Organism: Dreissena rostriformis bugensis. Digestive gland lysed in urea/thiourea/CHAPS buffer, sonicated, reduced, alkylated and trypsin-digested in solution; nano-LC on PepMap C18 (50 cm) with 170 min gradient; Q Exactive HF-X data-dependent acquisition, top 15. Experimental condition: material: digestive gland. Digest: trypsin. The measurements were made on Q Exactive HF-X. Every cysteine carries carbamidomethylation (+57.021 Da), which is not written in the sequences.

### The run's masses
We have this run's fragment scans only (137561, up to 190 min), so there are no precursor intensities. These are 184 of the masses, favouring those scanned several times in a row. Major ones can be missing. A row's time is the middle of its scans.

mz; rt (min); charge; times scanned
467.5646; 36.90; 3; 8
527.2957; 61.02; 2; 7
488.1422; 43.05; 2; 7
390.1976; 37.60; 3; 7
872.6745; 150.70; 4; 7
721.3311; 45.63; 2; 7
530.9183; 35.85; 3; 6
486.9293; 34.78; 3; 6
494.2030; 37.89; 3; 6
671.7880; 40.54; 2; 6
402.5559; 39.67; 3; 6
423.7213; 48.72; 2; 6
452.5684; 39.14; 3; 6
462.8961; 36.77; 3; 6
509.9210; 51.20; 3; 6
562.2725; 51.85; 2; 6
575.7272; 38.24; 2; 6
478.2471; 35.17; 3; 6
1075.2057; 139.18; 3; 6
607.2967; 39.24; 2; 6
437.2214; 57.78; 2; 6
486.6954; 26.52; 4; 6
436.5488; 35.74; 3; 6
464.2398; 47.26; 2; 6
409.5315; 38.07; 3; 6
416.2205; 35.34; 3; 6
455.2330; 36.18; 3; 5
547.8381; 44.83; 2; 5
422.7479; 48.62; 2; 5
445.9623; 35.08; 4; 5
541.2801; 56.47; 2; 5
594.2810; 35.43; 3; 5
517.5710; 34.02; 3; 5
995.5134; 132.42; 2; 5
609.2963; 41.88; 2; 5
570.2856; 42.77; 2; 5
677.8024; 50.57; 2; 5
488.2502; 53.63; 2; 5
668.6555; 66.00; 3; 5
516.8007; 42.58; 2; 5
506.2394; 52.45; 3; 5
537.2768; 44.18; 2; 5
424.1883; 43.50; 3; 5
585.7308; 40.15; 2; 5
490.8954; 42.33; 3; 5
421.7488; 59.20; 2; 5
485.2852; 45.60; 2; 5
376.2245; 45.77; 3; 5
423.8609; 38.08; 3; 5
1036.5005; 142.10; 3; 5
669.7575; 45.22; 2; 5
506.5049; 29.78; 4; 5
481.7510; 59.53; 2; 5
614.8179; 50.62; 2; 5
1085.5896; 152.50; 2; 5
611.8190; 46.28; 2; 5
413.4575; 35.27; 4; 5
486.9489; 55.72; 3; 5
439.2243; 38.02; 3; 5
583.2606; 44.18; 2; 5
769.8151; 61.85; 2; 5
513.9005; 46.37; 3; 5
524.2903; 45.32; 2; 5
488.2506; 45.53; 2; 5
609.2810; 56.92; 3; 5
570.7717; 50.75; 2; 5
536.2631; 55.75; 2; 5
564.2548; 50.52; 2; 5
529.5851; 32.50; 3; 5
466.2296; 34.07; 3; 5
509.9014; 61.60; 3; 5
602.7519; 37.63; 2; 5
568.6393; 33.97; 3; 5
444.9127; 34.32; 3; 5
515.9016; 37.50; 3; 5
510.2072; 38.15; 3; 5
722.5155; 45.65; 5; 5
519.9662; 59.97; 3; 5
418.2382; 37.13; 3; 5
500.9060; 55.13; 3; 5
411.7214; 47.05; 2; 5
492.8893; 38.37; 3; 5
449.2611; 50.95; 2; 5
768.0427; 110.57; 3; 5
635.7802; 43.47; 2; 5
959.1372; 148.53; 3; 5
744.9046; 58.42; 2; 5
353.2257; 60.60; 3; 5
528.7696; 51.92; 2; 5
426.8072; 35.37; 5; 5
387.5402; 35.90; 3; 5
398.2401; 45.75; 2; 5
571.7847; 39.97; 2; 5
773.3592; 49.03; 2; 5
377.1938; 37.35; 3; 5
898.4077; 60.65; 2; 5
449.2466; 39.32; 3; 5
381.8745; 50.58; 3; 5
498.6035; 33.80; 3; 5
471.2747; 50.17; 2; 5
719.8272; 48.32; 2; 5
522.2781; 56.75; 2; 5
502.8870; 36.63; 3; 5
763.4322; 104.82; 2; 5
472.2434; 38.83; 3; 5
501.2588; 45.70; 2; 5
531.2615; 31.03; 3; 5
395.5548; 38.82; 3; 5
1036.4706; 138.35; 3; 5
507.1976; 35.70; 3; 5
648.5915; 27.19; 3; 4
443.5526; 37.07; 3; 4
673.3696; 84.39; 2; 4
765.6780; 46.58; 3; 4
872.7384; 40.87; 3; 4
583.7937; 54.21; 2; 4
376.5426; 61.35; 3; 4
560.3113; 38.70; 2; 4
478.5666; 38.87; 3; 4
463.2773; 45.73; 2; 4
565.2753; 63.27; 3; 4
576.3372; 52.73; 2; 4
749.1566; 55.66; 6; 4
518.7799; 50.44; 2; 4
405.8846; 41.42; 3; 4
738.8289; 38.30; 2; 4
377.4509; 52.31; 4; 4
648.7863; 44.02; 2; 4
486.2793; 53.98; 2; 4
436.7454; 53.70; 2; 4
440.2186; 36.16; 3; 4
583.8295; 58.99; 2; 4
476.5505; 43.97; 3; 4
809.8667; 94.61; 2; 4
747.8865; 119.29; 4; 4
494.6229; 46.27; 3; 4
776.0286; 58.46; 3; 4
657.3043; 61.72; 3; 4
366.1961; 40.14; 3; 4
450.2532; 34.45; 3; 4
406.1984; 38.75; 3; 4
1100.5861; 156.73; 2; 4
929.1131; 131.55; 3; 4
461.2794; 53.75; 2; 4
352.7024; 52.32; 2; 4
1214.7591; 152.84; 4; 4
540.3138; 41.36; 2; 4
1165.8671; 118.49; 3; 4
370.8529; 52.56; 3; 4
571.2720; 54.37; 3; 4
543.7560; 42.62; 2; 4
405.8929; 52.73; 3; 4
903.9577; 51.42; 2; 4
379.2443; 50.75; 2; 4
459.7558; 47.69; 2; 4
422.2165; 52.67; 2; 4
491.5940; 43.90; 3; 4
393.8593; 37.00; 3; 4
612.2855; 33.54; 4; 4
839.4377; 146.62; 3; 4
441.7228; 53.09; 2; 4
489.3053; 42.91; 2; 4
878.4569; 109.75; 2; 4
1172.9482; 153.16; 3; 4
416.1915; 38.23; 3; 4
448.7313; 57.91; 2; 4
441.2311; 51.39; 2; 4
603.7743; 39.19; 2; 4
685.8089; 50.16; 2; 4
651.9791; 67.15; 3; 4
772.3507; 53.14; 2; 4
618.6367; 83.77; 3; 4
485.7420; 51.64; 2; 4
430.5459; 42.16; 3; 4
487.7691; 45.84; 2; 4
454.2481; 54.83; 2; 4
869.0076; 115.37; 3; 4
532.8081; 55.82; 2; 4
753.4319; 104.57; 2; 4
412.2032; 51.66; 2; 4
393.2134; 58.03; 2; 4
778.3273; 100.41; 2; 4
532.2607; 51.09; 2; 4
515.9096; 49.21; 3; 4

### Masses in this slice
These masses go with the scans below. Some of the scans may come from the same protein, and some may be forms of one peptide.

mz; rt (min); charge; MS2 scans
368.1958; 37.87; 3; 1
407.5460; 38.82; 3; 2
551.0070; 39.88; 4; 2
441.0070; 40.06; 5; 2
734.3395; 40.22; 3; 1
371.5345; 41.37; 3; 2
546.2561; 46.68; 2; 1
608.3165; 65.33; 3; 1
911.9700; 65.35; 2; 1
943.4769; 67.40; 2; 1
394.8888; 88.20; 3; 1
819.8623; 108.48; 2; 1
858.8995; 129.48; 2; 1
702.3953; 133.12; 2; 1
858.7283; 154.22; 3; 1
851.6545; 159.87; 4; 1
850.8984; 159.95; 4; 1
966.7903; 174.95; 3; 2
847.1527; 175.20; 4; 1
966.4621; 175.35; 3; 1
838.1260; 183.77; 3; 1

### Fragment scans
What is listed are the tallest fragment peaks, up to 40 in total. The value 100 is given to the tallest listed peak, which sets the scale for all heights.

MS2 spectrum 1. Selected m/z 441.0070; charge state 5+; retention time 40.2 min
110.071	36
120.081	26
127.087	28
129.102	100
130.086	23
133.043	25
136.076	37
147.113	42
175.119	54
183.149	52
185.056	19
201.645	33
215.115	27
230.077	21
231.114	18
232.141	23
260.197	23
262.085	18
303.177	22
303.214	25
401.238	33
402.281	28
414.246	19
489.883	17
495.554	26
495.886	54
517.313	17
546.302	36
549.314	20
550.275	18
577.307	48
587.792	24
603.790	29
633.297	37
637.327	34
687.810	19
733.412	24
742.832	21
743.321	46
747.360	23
Fragment ions:
ion	m/z
imm(H)	110.071
imm(C(cam))	133.043
y1	175.119
y3++	201.645
y2	303.214
y3	402.281
y4	517.313
y9++	550.275
y11++	687.810
y12-H2O++	742.832
y12-NH3++	743.321
y6	747.360
Top candidate: GGTCIPIQCDHSKDDDVKR
P(correct): 0.40
Runners-up: -

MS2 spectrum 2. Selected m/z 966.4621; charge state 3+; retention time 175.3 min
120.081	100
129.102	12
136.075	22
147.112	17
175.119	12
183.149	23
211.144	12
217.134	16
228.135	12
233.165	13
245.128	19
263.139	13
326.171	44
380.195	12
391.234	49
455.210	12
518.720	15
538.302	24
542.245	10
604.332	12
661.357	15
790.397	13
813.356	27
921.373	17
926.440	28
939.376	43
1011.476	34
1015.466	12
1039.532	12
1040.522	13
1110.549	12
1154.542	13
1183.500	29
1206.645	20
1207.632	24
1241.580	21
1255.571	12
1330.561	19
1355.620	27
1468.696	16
Fragment ions:
ion	m/z
imm(F)	120.081
y1-H2O	129.102
y1	147.112
PF-CO internal	217.134
LN internal	228.135
PF internal	245.128
b3	380.195
y3	391.234
y7-NH3++	455.210
b9++	518.720
y4	538.302
y6	813.356
b8-H2O	921.373
y7	926.440
b8	939.376
y8	1039.532
y9	1154.542
b10	1183.500
y10	1241.580
b11	1330.561
y11	1355.620
y12	1468.696
Top candidate: EHLTNDNDPFFVLNSDIICDFPFK
P(correct): 0.90
Runners-up: -

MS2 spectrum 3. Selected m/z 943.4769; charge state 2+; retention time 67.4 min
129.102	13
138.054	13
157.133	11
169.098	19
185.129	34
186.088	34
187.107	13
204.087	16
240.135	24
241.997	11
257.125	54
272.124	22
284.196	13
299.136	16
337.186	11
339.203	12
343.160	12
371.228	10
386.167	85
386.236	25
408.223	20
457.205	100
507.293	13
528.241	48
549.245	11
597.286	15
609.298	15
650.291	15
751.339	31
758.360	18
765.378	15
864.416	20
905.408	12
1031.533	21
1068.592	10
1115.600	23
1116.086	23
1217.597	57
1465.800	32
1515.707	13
Fragment ions:
ion	m/z
y1-H2O	129.102
a2	157.133
b2	185.129
SPS internal	272.124
b3	284.196
PSN internal	299.136
b4	371.228
SPSN internal	386.167
y4	549.245
y10++	609.298
y5	650.291
y6	751.339
y13++	758.360
y7	864.416
y10	1217.597
y13	1515.707
Top candidate: ALVSPSNPQQLTTNCQK
P(correct): 0.99
Runners-up: -

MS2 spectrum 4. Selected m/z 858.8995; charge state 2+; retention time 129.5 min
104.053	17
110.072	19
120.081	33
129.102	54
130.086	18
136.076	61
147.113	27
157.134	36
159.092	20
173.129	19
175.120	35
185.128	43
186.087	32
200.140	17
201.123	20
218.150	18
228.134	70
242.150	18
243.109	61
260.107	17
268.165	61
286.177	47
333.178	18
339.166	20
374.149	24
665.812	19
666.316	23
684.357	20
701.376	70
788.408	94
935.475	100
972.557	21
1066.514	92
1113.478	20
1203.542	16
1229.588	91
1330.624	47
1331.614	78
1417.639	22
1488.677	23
Fragment ions:
ion	m/z
imm(M)	104.053
imm(F)	120.081
imm(Y)	136.076
y1	175.120
NA internal	186.087
a2	200.140
b2	228.134
NAG internal	243.109
AGM internal	260.107
b4-NH3	339.166
NAGM internal	374.149
y6	701.376
y7	788.408
y8	935.475
y9	1066.514
y10	1229.588
y12	1417.639
y13	1488.677
Top candidate: INAGMYMFSPAMLNR as its M+1 isotope
P(correct): 0.70
Runners-up: IN[Deamidated]AGMYMFSPAMLNR (prob. 0.20)
The extra dalton could be deamidation or an isotope peak.

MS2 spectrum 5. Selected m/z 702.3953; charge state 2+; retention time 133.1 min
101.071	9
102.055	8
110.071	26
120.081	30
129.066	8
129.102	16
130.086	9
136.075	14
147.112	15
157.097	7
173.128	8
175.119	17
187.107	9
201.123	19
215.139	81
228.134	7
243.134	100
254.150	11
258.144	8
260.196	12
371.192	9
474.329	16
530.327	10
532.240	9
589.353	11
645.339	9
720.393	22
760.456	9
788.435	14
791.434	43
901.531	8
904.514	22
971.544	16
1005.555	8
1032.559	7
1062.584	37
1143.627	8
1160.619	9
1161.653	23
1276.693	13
Fragment ions:
ion	m/z
imm(E)	102.055
y1-H2O	129.102
y1-NH3	130.086
y1	147.112
VG internal	157.097
a2	215.139
b2	243.134
VGT internal	258.144
y2	260.196
y4	474.329
y5	589.353
y6	720.393
y7	791.434
y8	904.514
y9	1005.555
y10	1062.584
y11	1161.653
Top candidate: LEVGTLAMDTLLK
P(correct): 0.99
Runners-up: -

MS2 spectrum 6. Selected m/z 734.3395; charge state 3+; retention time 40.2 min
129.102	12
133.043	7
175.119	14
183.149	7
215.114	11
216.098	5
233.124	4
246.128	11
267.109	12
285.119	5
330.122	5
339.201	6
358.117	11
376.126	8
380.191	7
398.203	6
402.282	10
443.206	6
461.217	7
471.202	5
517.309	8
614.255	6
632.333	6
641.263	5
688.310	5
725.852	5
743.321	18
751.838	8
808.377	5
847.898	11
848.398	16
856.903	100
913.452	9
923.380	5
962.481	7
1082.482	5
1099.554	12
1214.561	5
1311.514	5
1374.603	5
Fragment ions:
ion	m/z
imm(C(cam))	133.043
y1	175.119
b3	216.098
PIQ internal	339.201
b4-H2O	358.117
b4	376.126
y3	402.282
b5-H2O	471.202
y4	517.309
PIQCD internal	614.255
y5	632.333
y12-NH3++	743.321
y12++	751.838
y13++	808.377
y14-H2O++	847.898
y14-NH3++	848.398
y14++	856.903
y15++	913.452
y8	962.481
y9	1099.554
y10	1214.561
y11	1374.603
Top candidate: GGTCIPIQCDHSKDDDVKR
P(correct): 0.75
Runners-up: -

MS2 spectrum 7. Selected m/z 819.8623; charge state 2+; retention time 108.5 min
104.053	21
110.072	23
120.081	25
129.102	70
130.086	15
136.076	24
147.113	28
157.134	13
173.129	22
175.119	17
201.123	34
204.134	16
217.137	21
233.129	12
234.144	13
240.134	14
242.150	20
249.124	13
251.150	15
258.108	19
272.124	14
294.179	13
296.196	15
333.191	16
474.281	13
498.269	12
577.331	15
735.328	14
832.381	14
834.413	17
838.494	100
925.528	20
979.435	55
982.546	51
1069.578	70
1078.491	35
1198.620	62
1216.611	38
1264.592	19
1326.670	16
Fragment ions: -
Top candidate: none found
Part of the spectrum fits: LSIQESGSPPAVLWR (2+, m/z 820.44): y1 175.119, b2 201.123, y3 474.281, y7 838.494, y8 925.528, y9 982.546, y10 1069.578, y11 1198.620

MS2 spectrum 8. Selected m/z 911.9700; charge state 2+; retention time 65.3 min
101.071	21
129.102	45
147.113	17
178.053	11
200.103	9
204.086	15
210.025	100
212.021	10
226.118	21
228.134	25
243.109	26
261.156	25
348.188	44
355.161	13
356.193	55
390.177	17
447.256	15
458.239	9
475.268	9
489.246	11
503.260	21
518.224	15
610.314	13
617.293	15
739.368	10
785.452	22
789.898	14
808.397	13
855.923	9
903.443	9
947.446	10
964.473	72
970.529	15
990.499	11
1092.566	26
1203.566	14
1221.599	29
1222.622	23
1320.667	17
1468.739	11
Fragment ions:
ion	m/z
imm(Q)	101.071
y1-H2O	129.102
y1	147.113
PQ internal	226.118
b2	228.134
NQ internal	243.109
y2	261.156
y3	348.188
PQE internal	355.161
b3	356.193
NQF internal	390.177
y4	447.256
a4	475.268
NQFV internal	489.246
b4	503.260
PQEY internal	518.224
y5	610.314
PQEYV internal	617.293
y6	739.368
y13-NH3++	789.898
y8-NH3	947.446
y8	964.473
y9	1092.566
y10	1221.599
y11	1320.667
Top candidate: INQFVEKPQEYVSNK
P(correct): 0.99
Runners-up: -

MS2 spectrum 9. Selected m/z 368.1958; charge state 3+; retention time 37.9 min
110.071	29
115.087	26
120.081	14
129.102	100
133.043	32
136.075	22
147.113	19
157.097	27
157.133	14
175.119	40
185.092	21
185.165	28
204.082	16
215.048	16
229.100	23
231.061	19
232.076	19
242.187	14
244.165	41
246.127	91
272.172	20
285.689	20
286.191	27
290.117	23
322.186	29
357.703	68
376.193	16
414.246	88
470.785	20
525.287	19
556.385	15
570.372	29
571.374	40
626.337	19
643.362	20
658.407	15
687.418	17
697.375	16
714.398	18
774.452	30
Fragment ions:
ion	m/z
y1-H2O	129.102
imm(C(cam))	133.043
y1	147.113
a2	204.082
b2	232.076
y2	244.165
y5	556.385
y6	687.418
y7	774.452
Top candidate: ACPSMALKPK
P(correct): 0.90
Runners-up: -

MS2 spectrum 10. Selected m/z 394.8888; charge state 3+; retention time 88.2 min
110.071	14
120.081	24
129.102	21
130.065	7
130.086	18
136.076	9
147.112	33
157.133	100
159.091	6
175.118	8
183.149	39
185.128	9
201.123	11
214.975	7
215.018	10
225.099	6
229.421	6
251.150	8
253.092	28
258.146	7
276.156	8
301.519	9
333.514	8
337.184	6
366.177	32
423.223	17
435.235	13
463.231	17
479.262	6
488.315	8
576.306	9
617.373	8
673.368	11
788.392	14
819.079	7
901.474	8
Fragment ions: -
Top candidate: unassigned

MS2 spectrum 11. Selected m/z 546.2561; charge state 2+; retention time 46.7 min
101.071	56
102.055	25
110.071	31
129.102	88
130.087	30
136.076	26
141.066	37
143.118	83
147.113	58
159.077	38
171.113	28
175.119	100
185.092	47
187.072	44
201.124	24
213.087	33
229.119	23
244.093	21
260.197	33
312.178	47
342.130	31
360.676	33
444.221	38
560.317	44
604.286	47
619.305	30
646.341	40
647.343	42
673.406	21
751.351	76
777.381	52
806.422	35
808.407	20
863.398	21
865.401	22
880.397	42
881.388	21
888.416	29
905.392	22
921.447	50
Fragment ions:
ion	m/z
imm(Q)	101.071
imm(E)	102.055
y1-H2O	129.102
y1-NH3	130.087
y1	147.113
a2	159.077
b2	187.072
y2	260.197
y7-H2O++	444.221
y5	646.341
y6	777.381
y7-NH3	888.416
Top candidate: ADQMEQELK
P(correct): 0.99
Runners-up: -
Apparently also in the isolation window: DPEFYEHR (2+, m/z 546.74): y1 175.119, b2 213.087, y2 312.178, b3 342.130, y4 604.286, y5 751.351, y6 880.397

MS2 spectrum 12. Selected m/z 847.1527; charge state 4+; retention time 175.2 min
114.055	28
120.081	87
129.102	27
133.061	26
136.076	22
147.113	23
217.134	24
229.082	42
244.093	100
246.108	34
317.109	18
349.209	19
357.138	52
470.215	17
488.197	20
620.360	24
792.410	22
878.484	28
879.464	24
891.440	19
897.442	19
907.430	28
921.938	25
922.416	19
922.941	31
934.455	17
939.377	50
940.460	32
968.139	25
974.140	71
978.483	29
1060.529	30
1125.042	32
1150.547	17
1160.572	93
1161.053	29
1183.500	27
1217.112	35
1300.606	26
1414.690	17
Fragment ions:
ion	m/z
imm(F)	120.081
y1-H2O	129.102
y1	147.113
NSD internal	317.109
y7	878.484
y15++	921.938
b8	939.377
y16++	978.483
b10	1183.500
y10	1300.606
Top candidate: EHLTNDNDPFFVLNSDIICDFPFKDMIK as its M+1 isotope
P(correct): 0.90
Runners-up: -

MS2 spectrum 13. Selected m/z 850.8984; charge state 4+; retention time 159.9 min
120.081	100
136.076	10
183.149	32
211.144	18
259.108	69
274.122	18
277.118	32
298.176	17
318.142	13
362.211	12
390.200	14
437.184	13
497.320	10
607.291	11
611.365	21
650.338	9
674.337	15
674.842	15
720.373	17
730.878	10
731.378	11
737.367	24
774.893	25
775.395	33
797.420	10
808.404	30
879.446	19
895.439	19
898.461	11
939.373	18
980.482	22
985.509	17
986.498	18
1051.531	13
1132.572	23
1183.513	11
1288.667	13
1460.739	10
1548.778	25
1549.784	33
Fragment ions:
ion	m/z
imm(F)	120.081
y3-NH3	390.200
y6	797.420
b8	939.373
y16++	986.498
b10	1183.513
Top candidate: EHLTNDNDPFFVLNSDIICDFPFKDM[Oxidation]IK
P(correct): 0.60
Runners-up: -
Apparently also in the isolation window: LCYVALDFEQEMATAASSSSLEK (3+, m/z 850.73): b2 274.122, b3 437.184, b5 607.291, y6 650.338, b6 720.373, y7 737.367, y8 808.404, y9 879.446, y11 1051.531

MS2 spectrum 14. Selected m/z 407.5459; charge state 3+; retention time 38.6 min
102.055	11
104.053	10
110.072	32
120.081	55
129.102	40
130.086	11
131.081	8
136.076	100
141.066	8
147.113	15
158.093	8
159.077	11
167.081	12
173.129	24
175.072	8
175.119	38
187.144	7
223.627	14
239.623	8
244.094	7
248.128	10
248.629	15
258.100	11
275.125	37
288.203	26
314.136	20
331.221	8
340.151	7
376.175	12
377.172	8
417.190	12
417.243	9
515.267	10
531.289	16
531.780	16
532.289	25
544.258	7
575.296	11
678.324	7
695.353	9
Fragment ions:
ion	m/z
a2	131.081
b2-H2O	141.066
y1-NH3	158.093
b2	159.077
y1	175.119
y3++	223.627
y2	331.221
y9++	531.780
y10++	575.296
Top candidate: ASSSTLLDDRR
P(correct): 0.99
Runners-up: -

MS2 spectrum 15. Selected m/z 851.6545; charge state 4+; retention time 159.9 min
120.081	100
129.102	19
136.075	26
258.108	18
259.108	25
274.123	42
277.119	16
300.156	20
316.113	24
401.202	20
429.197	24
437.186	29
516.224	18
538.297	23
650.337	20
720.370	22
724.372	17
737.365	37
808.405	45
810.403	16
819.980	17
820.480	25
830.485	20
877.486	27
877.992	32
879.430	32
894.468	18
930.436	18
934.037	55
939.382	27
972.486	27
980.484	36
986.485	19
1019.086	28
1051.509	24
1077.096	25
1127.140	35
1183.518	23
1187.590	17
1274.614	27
Fragment ions:
ion	m/z
imm(F)	120.081
y1-H2O	129.102
y7	894.468
b8	939.382
y16++	986.485
b10	1183.518
Top candidate: EHLTNDNDPFFVLNSDIICDFPFKDM[Oxidation]IK as its M+3 isotope
P(correct): 0.50
Runners-up: -

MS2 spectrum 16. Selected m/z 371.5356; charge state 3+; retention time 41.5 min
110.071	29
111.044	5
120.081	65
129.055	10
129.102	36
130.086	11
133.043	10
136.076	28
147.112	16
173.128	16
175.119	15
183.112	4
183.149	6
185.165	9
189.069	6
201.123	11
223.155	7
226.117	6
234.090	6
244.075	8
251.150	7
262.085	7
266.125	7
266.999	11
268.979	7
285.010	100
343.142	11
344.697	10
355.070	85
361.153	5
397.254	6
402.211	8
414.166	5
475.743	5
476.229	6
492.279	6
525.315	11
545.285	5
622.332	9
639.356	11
Fragment ions:
ion	m/z
imm(H)	110.071
y1-H2O	129.102
y1-NH3	130.086
a1	133.043
y1	147.112
a2	234.090
b2-H2O	244.075
b2	262.085
GAH internal	266.125
b3-H2O	343.142
b3	361.153
y3	397.254
y5	525.315
y6-NH3	622.332
y6	639.356
Top candidate: CTVLNGAHIK
P(correct): 0.99
Runners-up: -

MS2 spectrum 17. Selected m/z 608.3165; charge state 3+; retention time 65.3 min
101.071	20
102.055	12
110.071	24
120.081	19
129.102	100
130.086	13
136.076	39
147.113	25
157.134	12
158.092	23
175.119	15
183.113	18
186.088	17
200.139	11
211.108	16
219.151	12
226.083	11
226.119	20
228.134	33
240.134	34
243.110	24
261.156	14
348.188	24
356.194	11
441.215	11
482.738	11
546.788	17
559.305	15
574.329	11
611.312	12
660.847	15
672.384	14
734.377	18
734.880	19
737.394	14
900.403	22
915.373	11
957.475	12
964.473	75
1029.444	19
Same neutral mass as scan 8, at another charge and at about the same time. Shared peaks include scan 8's b2, b3, y1, y2, y3 and y8.
Fragment ions:
ion	m/z
imm(Q)	101.071
imm(E)	102.055
imm(F)	120.081
y1-H2O	129.102
y1-NH3	130.086
imm(Y)	136.076
y1	147.113
a2	200.139
b2-NH3	211.108
PQ internal	226.119
b2	228.134
NQ internal	243.110
y2	261.156
y3	348.188
b3	356.194
y8++	482.738
y9++	546.788
y10++	611.312
y11++	660.847
y12++	734.377
y12++ isotope	734.880
y8	964.473
Top candidate: INQFVEKPQEYVSNK
P(correct): 0.99
Runners-up: -

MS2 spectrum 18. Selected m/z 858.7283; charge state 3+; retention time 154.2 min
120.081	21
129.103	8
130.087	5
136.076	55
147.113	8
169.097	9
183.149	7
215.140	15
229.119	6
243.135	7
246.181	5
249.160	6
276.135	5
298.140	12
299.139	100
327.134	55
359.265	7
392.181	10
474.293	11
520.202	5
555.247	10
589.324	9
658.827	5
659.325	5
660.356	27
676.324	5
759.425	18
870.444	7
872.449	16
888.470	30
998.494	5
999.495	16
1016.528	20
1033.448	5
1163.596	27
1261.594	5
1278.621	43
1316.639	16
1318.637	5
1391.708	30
Fragment ions: -
Top candidate: not identified

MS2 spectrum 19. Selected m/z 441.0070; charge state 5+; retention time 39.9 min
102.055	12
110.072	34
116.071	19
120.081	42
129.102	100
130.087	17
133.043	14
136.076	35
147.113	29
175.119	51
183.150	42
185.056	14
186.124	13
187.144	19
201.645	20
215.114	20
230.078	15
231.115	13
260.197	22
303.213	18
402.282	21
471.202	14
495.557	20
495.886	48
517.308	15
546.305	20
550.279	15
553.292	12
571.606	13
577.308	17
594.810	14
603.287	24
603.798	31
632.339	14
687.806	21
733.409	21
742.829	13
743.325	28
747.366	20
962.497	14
Fragment ions:
ion	m/z
imm(H)	110.072
imm(C(cam))	133.043
y1	175.119
y3++	201.645
y2	303.213
y3	402.282
b5-H2O	471.202
y4	517.308
y9++	550.279
y14+++	571.606
y5	632.339
y11++	687.806
y12-H2O++	742.829
y12-NH3++	743.325
y6	747.366
y8	962.497
Top candidate: GGTCIPIQCDHSKDDDVKR
P(correct): 0.75
Runners-up: -

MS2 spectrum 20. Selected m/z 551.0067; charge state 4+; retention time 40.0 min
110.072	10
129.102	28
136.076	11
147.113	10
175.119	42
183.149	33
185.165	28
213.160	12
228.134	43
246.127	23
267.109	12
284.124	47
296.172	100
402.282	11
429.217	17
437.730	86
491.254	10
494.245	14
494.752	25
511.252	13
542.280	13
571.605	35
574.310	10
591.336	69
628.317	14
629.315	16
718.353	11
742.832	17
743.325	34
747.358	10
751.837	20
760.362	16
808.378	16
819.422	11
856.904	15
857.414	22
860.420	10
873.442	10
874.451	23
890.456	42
Fragment ions:
ion	m/z
imm(H)	110.072
y1	175.119
y3	402.282
y14+++	571.605
y12-H2O++	742.832
y12-NH3++	743.325
y6	747.358
y12++	751.837
y13++	808.378
y14++	856.904
Top candidate: GGTCIPIQCDHSKDDDVKR
P(correct): 0.40
Runners-up: -

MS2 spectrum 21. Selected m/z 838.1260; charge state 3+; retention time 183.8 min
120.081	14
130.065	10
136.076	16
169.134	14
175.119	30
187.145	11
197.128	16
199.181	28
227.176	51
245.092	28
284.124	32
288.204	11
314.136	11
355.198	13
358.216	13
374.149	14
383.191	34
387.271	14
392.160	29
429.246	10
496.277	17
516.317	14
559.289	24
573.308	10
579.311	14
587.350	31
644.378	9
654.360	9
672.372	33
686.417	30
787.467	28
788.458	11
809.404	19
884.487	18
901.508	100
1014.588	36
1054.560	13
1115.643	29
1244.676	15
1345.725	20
Fragment ions:
ion	m/z
VP-CO internal	169.134
y1	175.119
VP internal	197.128
a2	199.181
b2	227.176
PAD internal	284.124
y2	288.204
b3	358.216
VPAD internal	383.191
y3	387.271
b4	429.246
PADVL internal	496.277
y4	516.317
b6	573.308
y5	587.350
a7	644.378
b7-H2O	654.360
b7	672.372
y6	686.417
y7	787.467
y8-NH3	884.487
y8	901.508
y9	1014.588
b11	1054.560
y10	1115.643
y11	1244.676
y12	1345.725
Top candidate: ILMASGVPADVLTETINTVAEVIR
P(correct): 0.99
Runners-up: -

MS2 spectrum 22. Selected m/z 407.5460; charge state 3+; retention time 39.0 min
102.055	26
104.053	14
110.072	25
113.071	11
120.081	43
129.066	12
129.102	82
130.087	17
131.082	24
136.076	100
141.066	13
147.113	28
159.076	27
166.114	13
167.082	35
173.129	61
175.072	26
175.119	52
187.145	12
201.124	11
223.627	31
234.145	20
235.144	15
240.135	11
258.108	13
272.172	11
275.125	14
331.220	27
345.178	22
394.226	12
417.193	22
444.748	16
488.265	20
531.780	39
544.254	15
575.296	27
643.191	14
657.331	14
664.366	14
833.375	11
Same precursor as scan 14 and at about the same time. The peaks in common include that scan's b2, y1, y2, y3++, y9++ and y10++.
Fragment ions:
ion	m/z
a2	131.082
b2-H2O	141.066
b2	159.076
y2++	166.114
y1	175.119
y3++	223.627
y2	331.220
y6++	394.226
y7++	444.748
y8++	488.265
y9++	531.780
y10++	575.296
y5-NH3	657.331
Top candidate: ASSSTLLDDRR
P(correct): 0.99
Runners-up: -

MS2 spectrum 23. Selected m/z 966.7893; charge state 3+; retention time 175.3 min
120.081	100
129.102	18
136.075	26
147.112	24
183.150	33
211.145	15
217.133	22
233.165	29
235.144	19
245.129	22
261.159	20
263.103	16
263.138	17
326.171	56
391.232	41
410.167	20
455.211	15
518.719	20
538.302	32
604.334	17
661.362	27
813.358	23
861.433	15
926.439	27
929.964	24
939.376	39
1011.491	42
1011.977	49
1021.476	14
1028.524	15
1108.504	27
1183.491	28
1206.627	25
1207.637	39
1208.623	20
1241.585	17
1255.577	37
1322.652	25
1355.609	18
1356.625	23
Fragment ions:
ion	m/z
imm(F)	120.081
y1-H2O	129.102
y1	147.112
y3	391.232
y7-NH3++	455.211
b9++	518.719
y4	538.302
y6	813.358
y7	926.439
b8	939.376
b10	1183.491
y10	1241.585
y11	1355.609
Top candidate: EHLTNDNDPFFVLNSDIICDFPFK as its M+1 isotope
P(correct): 0.90
Runners-up: -

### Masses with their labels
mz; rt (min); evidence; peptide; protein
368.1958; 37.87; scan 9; ACPSMALKPK; Peptidase C14 caspase domain-containing protein (A0A9D4EMG6)
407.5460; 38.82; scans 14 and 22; ASSSTLLDDRR; General vesicular transport factor p115 (A0A9D4M7N3)
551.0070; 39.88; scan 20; GGTCIPIQCDHSKDDDVKR (only a guess); -
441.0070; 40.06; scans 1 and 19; GGTCIPIQCDHSKDDDVKR (uncertain); -
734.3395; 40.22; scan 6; GGTCIPIQCDHSKDDDVKR (uncertain); -
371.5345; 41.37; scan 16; CTVLNGAHIK; mannose-1-phosphate guanylyltransferase (A0A9D4MRI8)
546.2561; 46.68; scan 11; ADQMEQELK; mannose-1-phosphate guanylyltransferase (A0A9D4MRI8)
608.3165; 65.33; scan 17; INQFVEKPQEYVSNK; mannose-1-phosphate guanylyltransferase (A0A9D4MRI8)
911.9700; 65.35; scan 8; INQFVEKPQEYVSNK; mannose-1-phosphate guanylyltransferase (A0A9D4MRI8)
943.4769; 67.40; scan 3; ALVSPSNPQQLTTNCQK; General vesicular transport factor p115 (A0A9D4M7N3)
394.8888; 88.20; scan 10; unlabelled; -
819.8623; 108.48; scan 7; unlabelled; -
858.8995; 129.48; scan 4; INAGMYMFSPAMLNR as its M+1 isotope (uncertain); mannose-1-phosphate guanylyltransferase (A0A9D4MRI8)
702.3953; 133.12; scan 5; LEVGTLAMDTLLK; General vesicular transport factor p115 (A0A9D4M7N3)
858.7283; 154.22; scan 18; unlabelled; -
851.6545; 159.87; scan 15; EHLTNDNDPFFVLNSDIICDFPFKDM[Oxidation]IK as its M+3 isotope (only a guess); mannose-1-phosphate guanylyltransferase (A0A9D4MRI8), if the peptide is right
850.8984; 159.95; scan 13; EHLTNDNDPFFVLNSDIICDFPFKDM[Oxidation]IK (uncertain); mannose-1-phosphate guanylyltransferase (A0A9D4MRI8), if the peptide is right
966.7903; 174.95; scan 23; EHLTNDNDPFFVLNSDIICDFPFK as its M+1 isotope; mannose-1-phosphate guanylyltransferase (A0A9D4MRI8)
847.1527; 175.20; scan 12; EHLTNDNDPFFVLNSDIICDFPFKDMIK as its M+1 isotope; mannose-1-phosphate guanylyltransferase (A0A9D4MRI8)
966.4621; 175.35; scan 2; EHLTNDNDPFFVLNSDIICDFPFK; mannose-1-phosphate guanylyltransferase (A0A9D4MRI8)
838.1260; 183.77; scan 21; ILMASGVPADVLTETINTVAEVIR; General vesicular transport factor p115 (A0A9D4M7N3)

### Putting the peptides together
- Scans 2, 4, 8, 11, 12, 16, 17 and 23: 6 peptides of mannose-1-phosphate guanylyltransferase (DPMN_005104, A0A9D4MRI8, Dreissena polymorpha). These scans cover residues 57-65, 95-122, 156-185 and 289-298 of its 360 residues. Scans 13 and 15 may belong here too.
- Scans 3, 5, 14, 21 and 22: 4 peptides of General vesicular transport factor p115 (DPMN_035638, A0A9D4M7N3, Dreissena polymorpha). These scans cover residues 30-40, 55-67, 293-309 and 323-346 of its 945 residues.